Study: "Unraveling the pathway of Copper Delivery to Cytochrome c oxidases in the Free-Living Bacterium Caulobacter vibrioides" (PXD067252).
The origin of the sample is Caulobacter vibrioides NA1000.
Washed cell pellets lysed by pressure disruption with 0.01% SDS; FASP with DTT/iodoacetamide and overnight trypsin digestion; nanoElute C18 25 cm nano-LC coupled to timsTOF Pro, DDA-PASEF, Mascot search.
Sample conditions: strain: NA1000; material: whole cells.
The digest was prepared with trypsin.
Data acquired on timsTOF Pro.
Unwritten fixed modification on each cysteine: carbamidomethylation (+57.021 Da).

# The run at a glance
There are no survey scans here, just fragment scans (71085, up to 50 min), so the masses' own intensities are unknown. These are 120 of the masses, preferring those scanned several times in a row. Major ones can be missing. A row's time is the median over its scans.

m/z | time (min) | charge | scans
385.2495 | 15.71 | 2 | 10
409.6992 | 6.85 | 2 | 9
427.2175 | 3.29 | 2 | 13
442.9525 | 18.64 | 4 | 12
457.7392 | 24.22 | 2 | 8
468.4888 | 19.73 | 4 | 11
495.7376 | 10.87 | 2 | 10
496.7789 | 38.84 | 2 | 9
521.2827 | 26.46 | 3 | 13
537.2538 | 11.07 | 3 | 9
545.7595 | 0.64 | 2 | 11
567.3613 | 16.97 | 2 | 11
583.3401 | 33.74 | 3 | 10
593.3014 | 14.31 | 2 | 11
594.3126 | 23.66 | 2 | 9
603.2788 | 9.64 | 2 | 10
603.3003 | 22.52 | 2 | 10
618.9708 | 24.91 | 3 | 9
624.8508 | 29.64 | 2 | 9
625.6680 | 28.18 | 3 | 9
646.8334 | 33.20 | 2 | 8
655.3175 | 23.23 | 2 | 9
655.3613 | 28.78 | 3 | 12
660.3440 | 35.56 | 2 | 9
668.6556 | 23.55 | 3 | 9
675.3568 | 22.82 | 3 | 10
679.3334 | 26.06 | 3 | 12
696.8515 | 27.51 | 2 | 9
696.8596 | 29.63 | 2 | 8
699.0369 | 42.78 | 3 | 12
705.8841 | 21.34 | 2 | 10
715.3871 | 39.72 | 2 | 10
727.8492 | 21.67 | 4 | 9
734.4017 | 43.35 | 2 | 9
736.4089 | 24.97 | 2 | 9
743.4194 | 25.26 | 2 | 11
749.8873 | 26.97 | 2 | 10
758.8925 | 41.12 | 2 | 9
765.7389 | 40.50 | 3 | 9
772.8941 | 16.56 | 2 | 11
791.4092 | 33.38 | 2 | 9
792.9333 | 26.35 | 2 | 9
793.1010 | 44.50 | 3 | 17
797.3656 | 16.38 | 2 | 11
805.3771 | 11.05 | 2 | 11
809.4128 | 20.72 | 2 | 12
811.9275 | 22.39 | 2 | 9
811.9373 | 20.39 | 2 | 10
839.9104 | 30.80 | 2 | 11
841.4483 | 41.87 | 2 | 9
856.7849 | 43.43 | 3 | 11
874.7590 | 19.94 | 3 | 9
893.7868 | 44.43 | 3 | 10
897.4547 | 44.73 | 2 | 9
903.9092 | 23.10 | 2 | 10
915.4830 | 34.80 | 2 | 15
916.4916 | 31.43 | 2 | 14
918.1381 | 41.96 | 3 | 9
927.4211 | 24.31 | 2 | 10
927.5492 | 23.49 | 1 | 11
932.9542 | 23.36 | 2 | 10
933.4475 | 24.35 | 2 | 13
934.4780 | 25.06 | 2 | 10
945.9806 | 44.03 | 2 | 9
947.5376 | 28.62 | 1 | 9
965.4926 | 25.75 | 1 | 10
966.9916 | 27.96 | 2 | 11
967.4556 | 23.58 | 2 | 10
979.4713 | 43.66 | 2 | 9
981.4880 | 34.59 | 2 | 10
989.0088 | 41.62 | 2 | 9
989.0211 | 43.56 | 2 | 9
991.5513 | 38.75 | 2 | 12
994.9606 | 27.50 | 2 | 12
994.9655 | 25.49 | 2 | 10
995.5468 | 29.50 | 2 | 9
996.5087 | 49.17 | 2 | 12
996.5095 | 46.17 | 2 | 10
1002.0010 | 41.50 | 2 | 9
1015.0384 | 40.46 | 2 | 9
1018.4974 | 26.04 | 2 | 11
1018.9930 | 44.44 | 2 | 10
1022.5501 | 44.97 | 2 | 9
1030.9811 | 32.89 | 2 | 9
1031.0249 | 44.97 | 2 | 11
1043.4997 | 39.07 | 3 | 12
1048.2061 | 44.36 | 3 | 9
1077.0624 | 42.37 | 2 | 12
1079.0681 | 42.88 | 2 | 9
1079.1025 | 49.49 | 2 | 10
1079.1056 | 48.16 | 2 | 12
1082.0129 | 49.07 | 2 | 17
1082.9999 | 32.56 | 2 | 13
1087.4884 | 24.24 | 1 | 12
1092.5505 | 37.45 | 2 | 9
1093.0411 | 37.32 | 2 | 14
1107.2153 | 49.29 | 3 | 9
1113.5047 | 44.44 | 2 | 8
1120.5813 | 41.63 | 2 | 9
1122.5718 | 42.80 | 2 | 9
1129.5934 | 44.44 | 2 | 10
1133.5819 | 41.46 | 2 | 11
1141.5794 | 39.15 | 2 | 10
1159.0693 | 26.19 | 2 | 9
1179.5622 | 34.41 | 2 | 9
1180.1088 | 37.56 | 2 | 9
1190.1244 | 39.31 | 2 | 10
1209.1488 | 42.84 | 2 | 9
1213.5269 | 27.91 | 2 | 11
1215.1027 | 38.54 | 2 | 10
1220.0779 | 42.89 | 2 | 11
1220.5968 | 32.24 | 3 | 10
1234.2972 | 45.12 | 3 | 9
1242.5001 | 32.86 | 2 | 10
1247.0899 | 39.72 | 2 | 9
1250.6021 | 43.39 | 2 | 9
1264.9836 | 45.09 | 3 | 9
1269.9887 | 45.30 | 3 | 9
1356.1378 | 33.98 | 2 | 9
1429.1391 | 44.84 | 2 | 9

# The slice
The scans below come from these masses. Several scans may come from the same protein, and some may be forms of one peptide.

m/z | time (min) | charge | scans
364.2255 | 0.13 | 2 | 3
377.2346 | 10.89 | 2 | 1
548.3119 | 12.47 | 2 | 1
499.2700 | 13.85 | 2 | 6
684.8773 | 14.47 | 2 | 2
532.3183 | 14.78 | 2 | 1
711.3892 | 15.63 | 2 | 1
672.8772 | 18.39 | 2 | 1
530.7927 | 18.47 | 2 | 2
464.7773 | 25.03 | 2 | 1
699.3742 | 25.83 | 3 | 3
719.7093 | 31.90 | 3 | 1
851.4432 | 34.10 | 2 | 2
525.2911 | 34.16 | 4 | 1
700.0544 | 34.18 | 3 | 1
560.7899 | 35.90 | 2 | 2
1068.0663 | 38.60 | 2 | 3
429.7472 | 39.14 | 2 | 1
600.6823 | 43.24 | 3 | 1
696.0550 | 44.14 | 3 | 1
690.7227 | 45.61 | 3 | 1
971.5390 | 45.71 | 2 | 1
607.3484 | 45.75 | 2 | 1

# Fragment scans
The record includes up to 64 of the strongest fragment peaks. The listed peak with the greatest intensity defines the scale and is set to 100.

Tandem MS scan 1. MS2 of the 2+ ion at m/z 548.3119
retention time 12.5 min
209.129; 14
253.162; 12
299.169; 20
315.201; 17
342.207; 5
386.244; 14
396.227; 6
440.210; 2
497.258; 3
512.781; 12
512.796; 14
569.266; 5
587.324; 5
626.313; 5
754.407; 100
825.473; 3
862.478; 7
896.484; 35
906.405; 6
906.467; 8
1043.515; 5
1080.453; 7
Best hit: AKAAPAAEAPAK
Confidence: 0.90
Protein: Esterase lipase family protein FzeB (fzeB, A0A0H3CDE1)
Peaks accounted for:
y3 315.201
y4 386.244
y8 754.407
y10 896.484
y11²⁺ 512.796
b3-H2O 253.162

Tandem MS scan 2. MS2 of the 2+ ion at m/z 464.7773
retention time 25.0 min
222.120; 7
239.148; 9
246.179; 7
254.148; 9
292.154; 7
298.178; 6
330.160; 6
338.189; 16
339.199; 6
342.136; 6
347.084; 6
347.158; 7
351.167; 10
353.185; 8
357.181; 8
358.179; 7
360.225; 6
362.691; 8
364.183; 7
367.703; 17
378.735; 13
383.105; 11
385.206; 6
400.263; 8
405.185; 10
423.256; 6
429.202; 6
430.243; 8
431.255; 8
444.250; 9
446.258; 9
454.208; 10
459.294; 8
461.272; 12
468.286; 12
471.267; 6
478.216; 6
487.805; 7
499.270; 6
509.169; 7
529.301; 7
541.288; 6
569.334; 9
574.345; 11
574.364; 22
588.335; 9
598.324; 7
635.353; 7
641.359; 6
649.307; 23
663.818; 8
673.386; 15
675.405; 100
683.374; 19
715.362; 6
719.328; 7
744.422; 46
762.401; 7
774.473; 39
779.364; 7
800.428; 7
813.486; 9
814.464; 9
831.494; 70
Best hit: PGVTLTNVK
Confidence: 0.99
Protein: Protein-export membrane protein SecF (secF, A0A0H3C9F6)
Peaks accounted for:
y2 246.179
y3 360.225
y4 461.272
y6 675.405
y7 774.473
y8 831.494
b3 254.148
b5 468.286
b6 569.334
b7 683.374
y4-NH3 444.250
y7-H2O²⁺ 378.735
y8-H2O 813.486
y8-NH3 814.464

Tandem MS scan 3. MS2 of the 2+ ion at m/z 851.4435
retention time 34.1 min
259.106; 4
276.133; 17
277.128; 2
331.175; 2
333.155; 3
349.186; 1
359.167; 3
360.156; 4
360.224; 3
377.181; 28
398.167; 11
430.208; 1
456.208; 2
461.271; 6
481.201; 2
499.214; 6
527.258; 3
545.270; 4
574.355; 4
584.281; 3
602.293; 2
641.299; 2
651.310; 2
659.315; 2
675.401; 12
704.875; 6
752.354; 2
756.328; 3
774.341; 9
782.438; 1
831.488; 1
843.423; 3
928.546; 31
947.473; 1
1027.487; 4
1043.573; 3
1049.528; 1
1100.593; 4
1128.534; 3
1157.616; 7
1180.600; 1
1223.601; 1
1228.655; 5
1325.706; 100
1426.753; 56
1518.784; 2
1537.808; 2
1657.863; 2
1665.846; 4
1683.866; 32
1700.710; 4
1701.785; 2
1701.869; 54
Compared with scan 2, the neutral mass is about 773.33 Da heavier. Shared peaks include scan 2's y3, y4, y6 and y8. Moved by the same mass: that scan's b3 to 1027.487 (b11 here).
Best hit: FQTPAGGDPGVTLTNVK
Confidence: 0.99
Protein: Protein-export membrane protein SecF (secF, A0A0H3C9F6)
Peaks accounted for:
y3 360.224
y4 461.271
y5 574.355
y6 675.401
y8 831.488
y9 928.546
y10 1043.573
y11 1100.593
y12 1157.616
y13 1228.655
y14 1325.706
y15 1426.753
b2 276.133
b3 377.181
b5 545.270
b6 602.293
b7 659.315
b8 774.341
b11 1027.487
b12 1128.534
y15-H2O²⁺ 704.875
b2-NH3 259.106
b3-H2O 359.167
b3-NH3 360.156
b5-H2O 527.258
b6-H2O 584.281
b7-H2O 641.299
b8-H2O 756.328
b13-H2O 1223.601
a3 349.186
precursor 1701.869
internal PAGGD 398.167

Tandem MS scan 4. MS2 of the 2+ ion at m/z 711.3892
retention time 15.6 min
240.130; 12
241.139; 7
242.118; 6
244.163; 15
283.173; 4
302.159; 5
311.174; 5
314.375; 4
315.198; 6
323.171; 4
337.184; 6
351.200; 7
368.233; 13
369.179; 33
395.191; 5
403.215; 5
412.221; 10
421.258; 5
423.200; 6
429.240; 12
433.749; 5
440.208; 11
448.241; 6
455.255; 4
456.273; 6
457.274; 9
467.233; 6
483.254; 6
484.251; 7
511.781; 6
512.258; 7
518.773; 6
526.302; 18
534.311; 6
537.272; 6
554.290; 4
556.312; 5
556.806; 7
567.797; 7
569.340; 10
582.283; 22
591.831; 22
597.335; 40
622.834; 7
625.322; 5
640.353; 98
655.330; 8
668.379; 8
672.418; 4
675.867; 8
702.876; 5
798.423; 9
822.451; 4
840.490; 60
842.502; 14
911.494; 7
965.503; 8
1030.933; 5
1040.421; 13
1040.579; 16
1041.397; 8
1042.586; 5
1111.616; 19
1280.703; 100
Best hit: AAPAAEAPAKSAAAPK
Confidence: 0.99
Protein: Esterase lipase family protein FzeB (fzeB, A0A0H3CDE1)
Peaks accounted for:
y2 244.163
y3 315.198
y5 457.274
y9 840.490
y10²⁺ 456.273
y11 1040.579
y12 1111.616
y12²⁺ 556.312
y13²⁺ 591.831
y14²⁺ 640.353
y15²⁺ 675.867
b3 240.130
b4 311.174
b7 582.283
b11 965.503
b11²⁺ 483.254
b12²⁺ 518.773
b13²⁺ 554.290
y6-H2O 526.302
y11-H2O²⁺ 511.781
a4 283.173
precursor-NH3²⁺ 702.876
internal PAAE 369.179

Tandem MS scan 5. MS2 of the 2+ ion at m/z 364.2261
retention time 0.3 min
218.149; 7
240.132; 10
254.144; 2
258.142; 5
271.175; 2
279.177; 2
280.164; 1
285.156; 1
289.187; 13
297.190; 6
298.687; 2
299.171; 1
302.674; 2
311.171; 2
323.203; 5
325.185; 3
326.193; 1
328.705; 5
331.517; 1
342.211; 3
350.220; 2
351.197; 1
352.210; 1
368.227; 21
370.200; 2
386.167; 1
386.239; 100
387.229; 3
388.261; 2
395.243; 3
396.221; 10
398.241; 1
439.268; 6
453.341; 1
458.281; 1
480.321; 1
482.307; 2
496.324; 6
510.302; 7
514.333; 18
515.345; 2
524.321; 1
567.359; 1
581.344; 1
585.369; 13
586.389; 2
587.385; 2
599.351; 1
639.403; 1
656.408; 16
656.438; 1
Best hit: AAAKPAAK
Confidence: 0.99
Protein: Esterase lipase family protein FzeB (fzeB, A0A0H3CDE1)
Peaks accounted for:
y2 218.149
y3 289.187
y4 386.239
y5 514.333
y6 585.369
y7 656.408
y7²⁺ 328.705
b4 342.211
b5 439.268
b6 510.302
b7 581.344
y3-H2O 271.175
y4-H2O 368.227
b4-NH3 325.185
a6 482.307
internal PAA 240.132
internal AKP 297.190

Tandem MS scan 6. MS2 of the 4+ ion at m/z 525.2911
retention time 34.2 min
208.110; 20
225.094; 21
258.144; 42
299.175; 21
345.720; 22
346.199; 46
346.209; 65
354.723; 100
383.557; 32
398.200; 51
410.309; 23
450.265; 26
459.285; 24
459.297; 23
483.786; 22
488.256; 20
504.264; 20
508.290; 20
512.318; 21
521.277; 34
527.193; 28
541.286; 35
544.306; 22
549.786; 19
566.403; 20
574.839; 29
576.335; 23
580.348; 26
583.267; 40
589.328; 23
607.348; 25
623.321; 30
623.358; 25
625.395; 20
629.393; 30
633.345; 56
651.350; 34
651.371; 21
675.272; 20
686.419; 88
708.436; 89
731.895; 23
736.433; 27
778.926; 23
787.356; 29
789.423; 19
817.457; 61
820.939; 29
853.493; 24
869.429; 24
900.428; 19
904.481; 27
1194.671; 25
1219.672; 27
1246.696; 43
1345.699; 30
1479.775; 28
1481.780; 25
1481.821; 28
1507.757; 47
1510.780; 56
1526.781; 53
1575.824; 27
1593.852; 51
Best hit: ETGKKPLVFGHSMGGLIAQK
Confidence: 0.99
Protein: Esterase lipase family protein FzeB (fzeB, A0A0H3CDE1)
Peaks accounted for:
y3 346.209
y4 459.297
y6 629.393
y7 686.419
y8 817.457
y9 904.481
y10²⁺ 521.277
y11²⁺ 549.786
y12²⁺ 623.321
y18³⁺ 623.358
b5 544.306
b11 1194.671
b15 1526.781
b19³⁺ 651.350
y2-NH3 258.144
y11-NH3²⁺ 541.286
b4-H2O 398.200
b7-H2O 736.433
b11-NH3²⁺ 589.328

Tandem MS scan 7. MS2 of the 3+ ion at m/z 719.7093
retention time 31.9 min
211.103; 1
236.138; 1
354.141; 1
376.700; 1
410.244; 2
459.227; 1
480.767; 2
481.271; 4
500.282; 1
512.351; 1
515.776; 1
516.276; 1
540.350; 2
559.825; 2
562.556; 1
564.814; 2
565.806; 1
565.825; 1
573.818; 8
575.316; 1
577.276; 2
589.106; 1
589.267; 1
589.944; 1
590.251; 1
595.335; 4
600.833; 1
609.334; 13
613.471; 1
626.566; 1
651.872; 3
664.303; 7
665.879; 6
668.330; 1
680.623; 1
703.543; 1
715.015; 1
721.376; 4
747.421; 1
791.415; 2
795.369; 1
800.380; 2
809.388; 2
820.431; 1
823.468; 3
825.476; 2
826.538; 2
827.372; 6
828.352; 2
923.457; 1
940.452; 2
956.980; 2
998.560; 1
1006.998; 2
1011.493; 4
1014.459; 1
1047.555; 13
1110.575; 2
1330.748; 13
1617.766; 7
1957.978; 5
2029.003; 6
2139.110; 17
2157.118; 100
Best hit: KALNIPADHSVALYSGNMAGK
Confidence: 0.99
Protein: GT1/WbuB-like N-acetyl-L-fucosamine transferase (CCNA_03998, A0A0H3IZA3)
Peaks accounted for:
y6 577.276
y7 664.303
y8 827.372
y9 940.452
y10 1011.493
y16 1617.766
y16²⁺ 809.388
y19 1957.978
y20 2029.003
b5 540.350
b8 823.468
b9²⁺ 480.767
b10 1047.555
b11²⁺ 573.818
b12²⁺ 609.334
b13 1330.748
b13²⁺ 665.879
y16-H2O²⁺ 800.380
b4-NH3 410.244
b10-NH3²⁺ 515.776
b11-H2O²⁺ 564.814
precursor 2157.118
b10-NH3²⁺ 13C 516.276

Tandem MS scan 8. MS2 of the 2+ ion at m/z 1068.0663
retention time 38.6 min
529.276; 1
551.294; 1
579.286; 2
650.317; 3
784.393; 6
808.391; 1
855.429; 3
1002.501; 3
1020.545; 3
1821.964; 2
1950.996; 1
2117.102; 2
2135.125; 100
Best hit: LAEAGHASALVLFAPASPADAR
Confidence: 0.90
Protein: Esterase lipase family protein FzeB (fzeB, A0A0H3CDE1)
Peaks accounted for:
y5 529.276
y8 784.393
y9 855.429
y10 1002.501
y19 1821.964
y20 1950.996
b6 579.286
b7 650.317
b9 808.391
b11 1020.545
a6 551.294
precursor 2135.125

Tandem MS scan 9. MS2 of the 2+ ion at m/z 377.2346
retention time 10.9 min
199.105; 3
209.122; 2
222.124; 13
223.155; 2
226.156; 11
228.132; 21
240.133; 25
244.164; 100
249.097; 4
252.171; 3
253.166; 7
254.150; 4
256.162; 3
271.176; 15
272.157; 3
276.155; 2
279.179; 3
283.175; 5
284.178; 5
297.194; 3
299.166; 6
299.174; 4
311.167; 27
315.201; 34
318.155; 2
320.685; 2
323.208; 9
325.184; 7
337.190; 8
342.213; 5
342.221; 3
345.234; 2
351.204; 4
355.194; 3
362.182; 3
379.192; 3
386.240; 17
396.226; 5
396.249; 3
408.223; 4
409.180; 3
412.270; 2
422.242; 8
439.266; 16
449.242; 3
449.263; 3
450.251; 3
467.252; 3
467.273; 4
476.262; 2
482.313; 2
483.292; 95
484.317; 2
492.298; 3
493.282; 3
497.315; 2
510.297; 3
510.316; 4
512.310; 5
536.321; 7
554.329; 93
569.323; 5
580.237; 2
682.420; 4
Best hit: AKAPAAPK
Confidence: 0.99
Protein: Esterase lipase family protein FzeB (fzeB, A0A0H3CDE1)
Peaks accounted for:
y2 244.164
y3 315.201
y4 386.240
y5 483.292
y6 554.329
y7 682.420
b3 271.176
b5 439.266
b6 510.297
y2-H2O 226.156
y3-H2O 297.194
b3-H2O 253.166
b3-NH3 254.150
b4-NH3 351.204
b5-NH3 422.242
b6-H2O 492.298
b6-NH3 493.282
internal APA 240.133

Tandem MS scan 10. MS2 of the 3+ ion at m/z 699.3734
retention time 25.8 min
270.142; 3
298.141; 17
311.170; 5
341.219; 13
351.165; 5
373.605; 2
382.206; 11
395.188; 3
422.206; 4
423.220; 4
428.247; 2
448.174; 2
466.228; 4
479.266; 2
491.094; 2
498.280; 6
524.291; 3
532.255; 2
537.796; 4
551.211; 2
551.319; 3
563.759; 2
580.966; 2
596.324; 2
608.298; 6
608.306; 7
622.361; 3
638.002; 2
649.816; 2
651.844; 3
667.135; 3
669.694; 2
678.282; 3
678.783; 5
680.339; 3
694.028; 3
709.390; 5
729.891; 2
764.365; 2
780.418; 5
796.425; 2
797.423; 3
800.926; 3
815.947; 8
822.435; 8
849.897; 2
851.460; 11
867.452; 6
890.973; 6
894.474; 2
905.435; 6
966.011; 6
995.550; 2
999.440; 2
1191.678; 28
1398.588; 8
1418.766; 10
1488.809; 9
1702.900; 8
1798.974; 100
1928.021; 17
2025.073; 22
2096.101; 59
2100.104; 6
Best hit: APEPAAAAPEPVKAAEPASPPK
Confidence: 0.99
Protein: Esterase lipase family protein FzeB (fzeB, A0A0H3CDE1)
Peaks accounted for:
y3 341.219
y4 428.247
y8 796.425
y9 867.452
y10 995.550
y10²⁺ 498.280
y12 1191.678
y14²⁺ 709.390
y15 1488.809
y16²⁺ 780.418
y17²⁺ 815.947
y18²⁺ 851.460
y19 1798.974
y20 1928.021
y21 2025.073
b3 298.141
b4 395.188
b5 466.228
b7 608.306
b10 905.435
y19-H2O²⁺ 890.973
a3 270.142
precursor 2096.101
internal PAAA 311.170
internal PAAAA 382.206
internal PAAAAP 479.266
internal PEPVK 551.319
internal PEPVKA 622.361

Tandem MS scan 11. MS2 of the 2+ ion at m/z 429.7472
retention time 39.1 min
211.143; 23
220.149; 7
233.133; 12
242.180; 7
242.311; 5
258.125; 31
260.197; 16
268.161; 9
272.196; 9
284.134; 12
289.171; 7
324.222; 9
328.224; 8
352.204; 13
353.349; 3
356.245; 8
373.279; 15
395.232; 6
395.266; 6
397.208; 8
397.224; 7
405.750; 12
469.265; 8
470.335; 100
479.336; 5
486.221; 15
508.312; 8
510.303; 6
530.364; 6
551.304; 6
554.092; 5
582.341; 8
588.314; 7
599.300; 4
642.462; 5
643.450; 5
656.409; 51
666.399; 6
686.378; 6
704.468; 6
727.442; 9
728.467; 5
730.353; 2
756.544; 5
Best hit: MAWPLIK
Confidence: 0.99
Protein: Protein-export membrane protein SecF (secF, A0A0H3C9F6)
Peaks accounted for:
y2 260.197
y3 373.279
y4 470.335
y5 656.409
y6 727.442
b4 486.221
b5 599.300
internal PL 211.143
internal AW 258.125
internal WPL 397.224

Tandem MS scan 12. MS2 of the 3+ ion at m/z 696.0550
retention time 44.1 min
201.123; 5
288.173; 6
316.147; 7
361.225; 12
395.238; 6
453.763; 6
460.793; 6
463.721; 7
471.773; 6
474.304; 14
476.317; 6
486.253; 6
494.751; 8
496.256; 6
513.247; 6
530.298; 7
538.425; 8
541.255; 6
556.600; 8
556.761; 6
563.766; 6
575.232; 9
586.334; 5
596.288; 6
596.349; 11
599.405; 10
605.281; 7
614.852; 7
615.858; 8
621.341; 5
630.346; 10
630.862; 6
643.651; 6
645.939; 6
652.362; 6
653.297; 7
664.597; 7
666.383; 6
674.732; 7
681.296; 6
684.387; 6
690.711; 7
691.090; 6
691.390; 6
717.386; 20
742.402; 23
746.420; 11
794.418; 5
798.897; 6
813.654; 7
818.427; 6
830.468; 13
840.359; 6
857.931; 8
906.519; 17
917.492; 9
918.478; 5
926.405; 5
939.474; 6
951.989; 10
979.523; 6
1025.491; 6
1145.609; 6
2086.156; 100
Best hit: KM[+15.9949]PLKDVIDLSINEIVSR
Confidence: 0.90
Protein: Protein-export membrane protein SecF (secF, A0A0H3C9F6)
Peaks accounted for:
y3 361.225
y4 474.304
y6 717.386
y7 830.468
y8 917.492
y10 1145.609
y17²⁺ 979.523
b13²⁺ 742.402
y11-NH3²⁺ 621.341
b5-H2O 596.349
precursor 2086.156
internal DLS 316.147

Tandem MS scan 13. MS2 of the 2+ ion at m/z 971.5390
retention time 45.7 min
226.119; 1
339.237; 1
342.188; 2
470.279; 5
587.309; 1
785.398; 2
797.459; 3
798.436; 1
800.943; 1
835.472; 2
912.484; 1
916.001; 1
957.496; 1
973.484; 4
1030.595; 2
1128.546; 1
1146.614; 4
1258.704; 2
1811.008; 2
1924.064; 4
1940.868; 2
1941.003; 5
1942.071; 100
Best hit: MPLKDVIDLSINEIVSR
Confidence: 0.90
Protein: Protein-export membrane protein SecF (secF, A0A0H3C9F6)
Peaks accounted for:
y9 1030.595
y11 1258.704
y14²⁺ 800.943
y16 1811.008
b3 342.188
b4 470.279
b7 797.459
b8 912.484
precursor 1942.071

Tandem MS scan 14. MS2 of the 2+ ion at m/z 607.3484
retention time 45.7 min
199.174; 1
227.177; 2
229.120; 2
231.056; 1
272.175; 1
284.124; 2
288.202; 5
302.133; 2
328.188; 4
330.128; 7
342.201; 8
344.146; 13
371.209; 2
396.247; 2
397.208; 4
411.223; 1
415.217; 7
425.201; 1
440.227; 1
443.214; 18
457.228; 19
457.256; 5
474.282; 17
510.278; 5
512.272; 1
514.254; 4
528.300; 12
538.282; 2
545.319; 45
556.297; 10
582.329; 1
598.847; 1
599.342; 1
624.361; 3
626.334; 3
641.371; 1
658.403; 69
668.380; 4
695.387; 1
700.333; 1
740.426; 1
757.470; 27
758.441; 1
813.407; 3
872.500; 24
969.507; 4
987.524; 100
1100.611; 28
Best hit: ILDDVIAWLR
Confidence: 0.99
Protein: Esterase lipase family protein FzeB (fzeB, A0A0H3CDE1)
Peaks accounted for:
y2 288.202
y3 474.282
y4 545.319
y5 658.403
y6 757.470
y7 872.500
y8 987.524
y9 1100.611
b2 227.177
b3 342.201
b4 457.228
b5 556.297
b7 740.426
y3-NH3 457.256
y5-NH3 641.371
y8-H2O 969.507
b5-H2O 538.282
a5 528.300
internal LD 229.120
internal DVI 328.188
internal DDV 330.128
internal LDD 344.146
internal IAW 371.209
internal LDDV 443.214

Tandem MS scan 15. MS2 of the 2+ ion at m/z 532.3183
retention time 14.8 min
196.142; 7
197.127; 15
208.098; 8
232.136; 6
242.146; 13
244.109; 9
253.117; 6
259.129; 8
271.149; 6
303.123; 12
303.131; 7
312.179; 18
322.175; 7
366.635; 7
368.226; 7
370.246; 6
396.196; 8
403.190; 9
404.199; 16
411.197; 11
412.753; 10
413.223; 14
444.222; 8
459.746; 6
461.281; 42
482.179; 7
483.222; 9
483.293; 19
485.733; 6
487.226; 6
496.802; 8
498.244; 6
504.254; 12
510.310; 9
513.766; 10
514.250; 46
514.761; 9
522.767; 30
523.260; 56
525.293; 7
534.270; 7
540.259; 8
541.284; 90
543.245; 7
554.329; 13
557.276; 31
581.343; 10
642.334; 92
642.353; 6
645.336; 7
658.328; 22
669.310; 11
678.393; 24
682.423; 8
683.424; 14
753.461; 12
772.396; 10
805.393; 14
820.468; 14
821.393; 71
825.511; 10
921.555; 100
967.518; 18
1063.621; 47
Relative to scan 9, this peptide measures about 310.17 Da heavier. Recurring here: scan 9's y5, y6 and y7. Shifted by that mass: scan 9's b3 to 581.343 (b7 here), b6 to 820.468 (b10 here).
Best hit: AAPAAKAPAAPK
Confidence: 0.99
Protein: Esterase lipase family protein FzeB (fzeB, A0A0H3CDE1)
Peaks accounted for:
y5 483.293
y6 554.329
y7 682.423
y8 753.461
y9²⁺ 412.753
y10 921.555
y10²⁺ 461.281
y11²⁺ 496.802
b6 510.310
b7 581.343
b8 678.393
b10 820.468
y4-H2O 368.226
precursor 1063.621

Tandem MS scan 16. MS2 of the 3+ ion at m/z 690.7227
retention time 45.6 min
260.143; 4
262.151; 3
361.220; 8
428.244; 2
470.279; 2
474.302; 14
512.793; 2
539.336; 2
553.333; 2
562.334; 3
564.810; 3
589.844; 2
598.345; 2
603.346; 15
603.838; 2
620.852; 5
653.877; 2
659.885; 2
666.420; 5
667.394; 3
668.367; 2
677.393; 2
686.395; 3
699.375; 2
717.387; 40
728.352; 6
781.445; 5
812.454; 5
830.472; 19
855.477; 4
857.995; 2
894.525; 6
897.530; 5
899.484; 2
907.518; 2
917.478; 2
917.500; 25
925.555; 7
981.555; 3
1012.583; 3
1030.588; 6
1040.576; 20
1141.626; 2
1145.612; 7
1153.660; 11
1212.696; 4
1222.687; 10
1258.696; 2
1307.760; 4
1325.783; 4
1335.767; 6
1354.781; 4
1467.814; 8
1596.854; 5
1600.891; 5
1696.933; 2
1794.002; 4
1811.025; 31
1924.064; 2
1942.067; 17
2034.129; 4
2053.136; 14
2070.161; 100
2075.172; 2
Compared with scan 12, this peptide measures about 16.00 Da lighter. Shared peaks include that scan's y3, y4, y6, y7, y8 and y10.
Best hit: KMPLKDVIDLSINEIVSR
Confidence: 0.99
Protein: Protein-export membrane protein SecF (secF, A0A0H3C9F6)
Peaks accounted for:
y2 262.151
y3 361.220
y4 474.302
y5 603.346
y6 717.387
y7 830.472
y8 917.500
y9 1030.588
y10 1145.612
y11 1258.696
y14 1600.891
y16 1811.025
y17 1942.067
b2 260.143
b4 470.279
b8 925.555
b9 1040.576
b10 1153.660
b11²⁺ 620.852
b12²⁺ 677.393
b13 1467.814
b14 1596.854
b15²⁺ 855.477
y6-H2O 699.375
y8-H2O 899.484
y9-H2O 1012.583
y15-NH3 1696.933
y16-NH3 1794.002
y17-H2O 1924.064
b11-H2O 1222.687
b12-H2O 1335.767
precursor 2070.161
internal PLKDV 553.333
internal PLKDVI 666.420

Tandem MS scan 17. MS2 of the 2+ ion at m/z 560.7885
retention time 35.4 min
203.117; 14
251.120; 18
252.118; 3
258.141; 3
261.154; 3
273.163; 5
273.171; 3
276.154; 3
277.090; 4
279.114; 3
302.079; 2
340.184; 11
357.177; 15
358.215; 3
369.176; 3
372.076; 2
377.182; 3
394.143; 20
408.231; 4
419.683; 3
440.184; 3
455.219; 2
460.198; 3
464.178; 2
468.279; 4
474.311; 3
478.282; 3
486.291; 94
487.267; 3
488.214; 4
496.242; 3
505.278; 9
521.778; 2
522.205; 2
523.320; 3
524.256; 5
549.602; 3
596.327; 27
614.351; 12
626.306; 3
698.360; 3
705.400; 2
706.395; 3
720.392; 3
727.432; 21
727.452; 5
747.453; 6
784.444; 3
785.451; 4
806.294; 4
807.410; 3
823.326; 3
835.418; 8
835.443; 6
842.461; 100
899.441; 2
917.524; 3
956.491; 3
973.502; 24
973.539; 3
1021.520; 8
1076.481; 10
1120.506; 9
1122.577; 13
Best hit: FMDLQPIEK
Confidence: 0.99
Protein: GT1/WbuB-like N-acetyl-L-fucosamine transferase (CCNA_03998, A0A0H3IZA3)
Peaks accounted for:
y2 276.154
y4 486.291
y5 614.351
y6 727.432
y7 842.461
y8 973.502
b2 279.114
b3 394.143
y2-H2O 258.141
y4-H2O 468.279
a2 251.120
internal PIE 340.184
internal DLQ 357.177
internal MDLQ 488.214

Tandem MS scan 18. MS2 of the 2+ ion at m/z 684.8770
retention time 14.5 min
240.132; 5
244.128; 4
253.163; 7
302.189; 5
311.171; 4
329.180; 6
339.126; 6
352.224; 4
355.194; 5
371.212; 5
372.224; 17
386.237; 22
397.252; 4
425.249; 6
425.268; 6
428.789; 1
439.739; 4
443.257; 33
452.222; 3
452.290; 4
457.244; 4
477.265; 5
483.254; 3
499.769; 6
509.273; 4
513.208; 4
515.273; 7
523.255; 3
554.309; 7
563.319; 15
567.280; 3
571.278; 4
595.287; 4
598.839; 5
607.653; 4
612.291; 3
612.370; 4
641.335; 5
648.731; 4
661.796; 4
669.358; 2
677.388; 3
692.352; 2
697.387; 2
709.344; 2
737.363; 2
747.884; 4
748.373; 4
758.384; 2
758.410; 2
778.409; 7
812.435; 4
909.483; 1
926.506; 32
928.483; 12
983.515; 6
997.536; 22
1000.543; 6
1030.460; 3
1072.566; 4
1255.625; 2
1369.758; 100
Best hit: TAAKAPAAETAPAAK
Confidence: 0.90
Protein: Esterase lipase family protein FzeB (fzeB, A0A0H3CDE1)
Peaks accounted for:
y4 386.237
y8 758.410
y10 926.506
y11 997.536
y12²⁺ 563.319
y13²⁺ 598.839
b3 244.128
b4 372.224
b5 443.257
b11 983.515
y7-H2O 669.358
y10-NH3 909.483
y12-H2O²⁺ 554.309
b4-NH3 355.194
b5-H2O 425.249
b11-H2O²⁺ 483.254
internal APAA 311.171

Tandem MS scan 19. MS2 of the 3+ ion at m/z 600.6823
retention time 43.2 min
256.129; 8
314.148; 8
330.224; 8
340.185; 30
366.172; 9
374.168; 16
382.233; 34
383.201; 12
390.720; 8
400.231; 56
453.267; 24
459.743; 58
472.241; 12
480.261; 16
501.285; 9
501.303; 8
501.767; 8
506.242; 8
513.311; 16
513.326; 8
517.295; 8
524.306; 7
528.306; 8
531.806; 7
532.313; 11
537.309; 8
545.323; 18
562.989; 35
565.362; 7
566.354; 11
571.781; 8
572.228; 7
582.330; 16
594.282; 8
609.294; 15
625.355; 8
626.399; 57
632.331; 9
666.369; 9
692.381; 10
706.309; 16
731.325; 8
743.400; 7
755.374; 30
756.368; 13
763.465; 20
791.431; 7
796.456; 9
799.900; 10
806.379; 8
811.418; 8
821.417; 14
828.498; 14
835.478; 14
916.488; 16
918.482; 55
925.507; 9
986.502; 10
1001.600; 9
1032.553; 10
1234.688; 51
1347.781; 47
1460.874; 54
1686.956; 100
Best hit: LPELLATADIHLLPQR
Confidence: 0.99
Protein: GT1/WbuB-like N-acetyl-L-fucosamine transferase (CCNA_03998, A0A0H3IZA3)
Peaks accounted for:
y3 400.231
y4 513.311
y5 626.399
y6 763.465
y6²⁺ 382.233
y9²⁺ 531.806
y10²⁺ 582.330
y11 1234.688
y12 1347.781
y13 1460.874
y15 1686.956
y15³⁺ 562.989
b3 340.185
b4 453.267
b5 566.354
y3-NH3 383.201
y15-NH3²⁺ 835.478
internal PELLA 524.306
internal PELLAT 625.355

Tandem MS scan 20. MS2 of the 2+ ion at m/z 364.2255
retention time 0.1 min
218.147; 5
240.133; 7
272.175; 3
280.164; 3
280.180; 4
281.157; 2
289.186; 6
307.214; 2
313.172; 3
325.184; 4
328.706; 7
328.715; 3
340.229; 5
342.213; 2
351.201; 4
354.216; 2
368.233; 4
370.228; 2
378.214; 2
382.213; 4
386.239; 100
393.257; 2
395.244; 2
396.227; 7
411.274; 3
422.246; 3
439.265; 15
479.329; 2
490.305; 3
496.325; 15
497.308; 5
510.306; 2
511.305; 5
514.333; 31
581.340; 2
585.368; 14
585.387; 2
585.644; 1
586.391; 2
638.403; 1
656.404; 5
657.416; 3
Same precursor as scan 5 and at about the same time. Recurring here: that scan's b7, y2, y3, y4, y5, y6, y7 and y7²⁺.
Best hit: AAAKPAAK
Confidence: 0.99
Protein: Esterase lipase family protein FzeB (fzeB, A0A0H3CDE1)
Peaks accounted for:
y2 218.147
y3 289.186
y4 386.239
y5 514.333
y6 585.368
y7 656.404
y7²⁺ 328.706
b4 342.213
b5 439.265
b6 510.306
b7 581.340
y5-NH3 497.308
b4-NH3 325.184
b5-NH3 422.246
internal PAA 240.133

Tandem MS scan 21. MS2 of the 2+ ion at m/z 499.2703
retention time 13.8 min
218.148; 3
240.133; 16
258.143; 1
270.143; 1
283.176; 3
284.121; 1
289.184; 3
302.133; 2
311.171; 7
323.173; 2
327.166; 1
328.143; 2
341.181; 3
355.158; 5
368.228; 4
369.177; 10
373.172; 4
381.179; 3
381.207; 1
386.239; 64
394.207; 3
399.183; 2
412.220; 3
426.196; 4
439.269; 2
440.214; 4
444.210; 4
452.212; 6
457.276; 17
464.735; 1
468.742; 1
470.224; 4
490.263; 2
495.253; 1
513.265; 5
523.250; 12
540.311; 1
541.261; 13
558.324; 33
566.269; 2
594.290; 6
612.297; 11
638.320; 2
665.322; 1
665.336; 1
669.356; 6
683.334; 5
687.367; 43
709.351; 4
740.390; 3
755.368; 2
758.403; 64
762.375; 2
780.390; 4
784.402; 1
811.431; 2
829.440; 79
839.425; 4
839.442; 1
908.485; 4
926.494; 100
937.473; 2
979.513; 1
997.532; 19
Compared with scan 18, this peptide measures about 371.21 Da lighter. The peaks in common include scan 18's y4, y8 and y10. Shifted by that mass: that scan's b11 to 612.297 (b7 here).
Best hit: APAAETAPAAK
Confidence: 0.99
Protein: Esterase lipase family protein FzeB (fzeB, A0A0H3CDE1)
Peaks accounted for:
y2 218.148
y3 289.184
y4 386.239
y5 457.276
y6 558.324
y7 687.367
y8 758.403
y9 829.440
y10 926.494
b3 240.133
b4 311.171
b5 440.214
b6 541.261
b7 612.297
b8 709.351
b9 780.390
y4-H2O 368.228
y6-H2O 540.311
y7-H2O 669.356
y8-H2O 740.390
y9-H2O 811.431
y10-H2O 908.485
b6-H2O 523.250
b7-H2O 594.290
b9-H2O 762.375
a4 283.176
a5 412.220
a6 513.265
precursor-H2O²⁺ 490.263
precursor 997.532
internal TAP 270.143
internal AET-H2O 284.121
internal AET 302.133
internal TAPA 341.181
internal PAAE 369.177
internal AAET 373.172
internal PAAET 470.224

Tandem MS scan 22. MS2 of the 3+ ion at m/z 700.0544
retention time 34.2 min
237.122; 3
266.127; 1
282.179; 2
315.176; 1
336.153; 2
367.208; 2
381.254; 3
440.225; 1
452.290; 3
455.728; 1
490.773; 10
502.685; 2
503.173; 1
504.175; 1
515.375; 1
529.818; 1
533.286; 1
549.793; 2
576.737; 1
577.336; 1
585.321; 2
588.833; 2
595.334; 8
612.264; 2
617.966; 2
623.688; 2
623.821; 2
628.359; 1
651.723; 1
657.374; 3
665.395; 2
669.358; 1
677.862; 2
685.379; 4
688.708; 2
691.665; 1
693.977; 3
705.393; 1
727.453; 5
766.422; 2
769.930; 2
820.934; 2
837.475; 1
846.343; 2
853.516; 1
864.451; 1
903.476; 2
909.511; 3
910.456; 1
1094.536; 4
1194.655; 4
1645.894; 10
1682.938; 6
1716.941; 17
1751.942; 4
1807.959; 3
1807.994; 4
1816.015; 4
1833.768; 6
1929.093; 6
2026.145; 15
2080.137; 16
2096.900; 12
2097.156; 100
Best hit: ETGKKPLVFGHSMGGLIAQK
Confidence: 0.60
Not ruled out: anything else [0.40]
Protein: Esterase lipase family protein FzeB (fzeB, A0A0H3CDE1), if the peptide is right
Peaks accounted for:
y11²⁺ 549.793
y16 1682.938
b8 853.516
b11 1194.655
b11-H2O²⁺ 588.833
b18-H2O²⁺ 903.476

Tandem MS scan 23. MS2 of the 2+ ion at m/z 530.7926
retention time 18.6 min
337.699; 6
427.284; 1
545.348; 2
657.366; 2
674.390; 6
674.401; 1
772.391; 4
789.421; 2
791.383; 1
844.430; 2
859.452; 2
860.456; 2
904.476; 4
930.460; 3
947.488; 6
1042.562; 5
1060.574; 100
Best hit: LSADETLRR
Confidence: 0.99
Protein: GT1/WbuB-like N-acetyl-L-fucosamine transferase (CCNA_03998, A0A0H3IZA3)
Peaks accounted for:
y4 545.348
y5 674.390
y5²⁺ 337.699
y6 789.421
y7 860.456
y8 947.488
y5-NH3 657.366
y6-NH3 772.391
y8-NH3 930.460
precursor 1060.574

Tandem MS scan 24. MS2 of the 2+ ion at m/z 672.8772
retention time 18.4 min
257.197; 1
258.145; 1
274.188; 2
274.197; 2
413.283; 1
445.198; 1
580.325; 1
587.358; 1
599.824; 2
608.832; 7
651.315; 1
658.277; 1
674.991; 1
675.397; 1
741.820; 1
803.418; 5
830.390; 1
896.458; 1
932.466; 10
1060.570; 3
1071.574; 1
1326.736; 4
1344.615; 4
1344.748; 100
Best hit: KGVKEESALEVR
Confidence: 0.99
Protein: GT1/WbuB-like N-acetyl-L-fucosamine transferase (CCNA_03998, A0A0H3IZA3)
Peaks accounted for:
y2 274.188
y5 587.358
y7 803.418
y8 932.466
y9 1060.570
y10²⁺ 580.325
y11²⁺ 608.832
b4 413.283
b10 1071.574
y11-H2O²⁺ 599.824
a3 257.197
precursor 1344.748

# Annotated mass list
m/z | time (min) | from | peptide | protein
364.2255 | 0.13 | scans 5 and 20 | AAAKPAAK | fzeB
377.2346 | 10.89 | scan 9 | AKAPAAPK | fzeB
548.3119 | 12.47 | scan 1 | AKAAPAAEAPAK | fzeB
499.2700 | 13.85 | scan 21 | APAAETAPAAK | fzeB
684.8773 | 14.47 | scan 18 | TAAKAPAAETAPAAK | fzeB
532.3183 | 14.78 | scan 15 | AAPAAKAPAAPK | fzeB
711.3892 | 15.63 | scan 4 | AAPAAEAPAKSAAAPK | fzeB
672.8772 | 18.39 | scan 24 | KGVKEESALEVR | GT1/WbuB-like N-acetyl-L-fucosamine transferase (A0A0H3IZA3)
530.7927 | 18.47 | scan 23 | LSADETLRR | GT1/WbuB-like N-acetyl-L-fucosamine transferase (A0A0H3IZA3)
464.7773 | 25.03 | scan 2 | PGVTLTNVK | secF
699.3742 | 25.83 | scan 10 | APEPAAAAPEPVKAAEPASPPK | fzeB
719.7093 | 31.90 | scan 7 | KALNIPADHSVALYSGNMAGK | GT1/WbuB-like N-acetyl-L-fucosamine transferase (A0A0H3IZA3)
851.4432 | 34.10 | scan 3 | FQTPAGGDPGVTLTNVK | secF
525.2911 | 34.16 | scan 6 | ETGKKPLVFGHSMGGLIAQK | fzeB
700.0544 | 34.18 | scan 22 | ETGKKPLVFGHSMGGLIAQK (uncertain) | fzeB, if the peptide is right
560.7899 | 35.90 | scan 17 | FMDLQPIEK | GT1/WbuB-like N-acetyl-L-fucosamine transferase (A0A0H3IZA3)
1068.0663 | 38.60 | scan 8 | LAEAGHASALVLFAPASPADAR | fzeB
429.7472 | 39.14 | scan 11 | MAWPLIK | secF
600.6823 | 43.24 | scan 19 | LPELLATADIHLLPQR | GT1/WbuB-like N-acetyl-L-fucosamine transferase (A0A0H3IZA3)
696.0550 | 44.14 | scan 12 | KM[+15.9949]PLKDVIDLSINEIVSR | secF
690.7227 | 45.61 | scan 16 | KMPLKDVIDLSINEIVSR | secF
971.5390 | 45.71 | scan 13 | MPLKDVIDLSINEIVSR | secF
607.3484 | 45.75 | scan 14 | ILDDVIAWLR | fzeB

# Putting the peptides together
- Scans 1, 4, 5, 6, 8, 9, 10, 14, 15, 18, 20 and 21: 11 peptides of Esterase lipase family protein FzeB (fzeB, A0A0H3CDE1). These scans cover residues 73-114, 246-255, 283-304, 335-360, 375-389, 396-403 and 408-419 of its 438 residues. Scan 22 may belong here too.
- Scans 2, 3, 11, 12, 13 and 16: 5 peptides of Protein-export membrane protein SecF (secF, A0A0H3C9F6). These scans cover residues 5-11, 101-117 and 232-249 of its 321 residues.
- Scans 7, 17, 19, 23 and 24: 5 peptides of GT1/WbuB-like N-acetyl-L-fucosamine transferase (CCNA_03998, A0A0H3IZA3). These scans cover residues 203-214, 234-254, 300-324 and 382-390 of its 422 residues.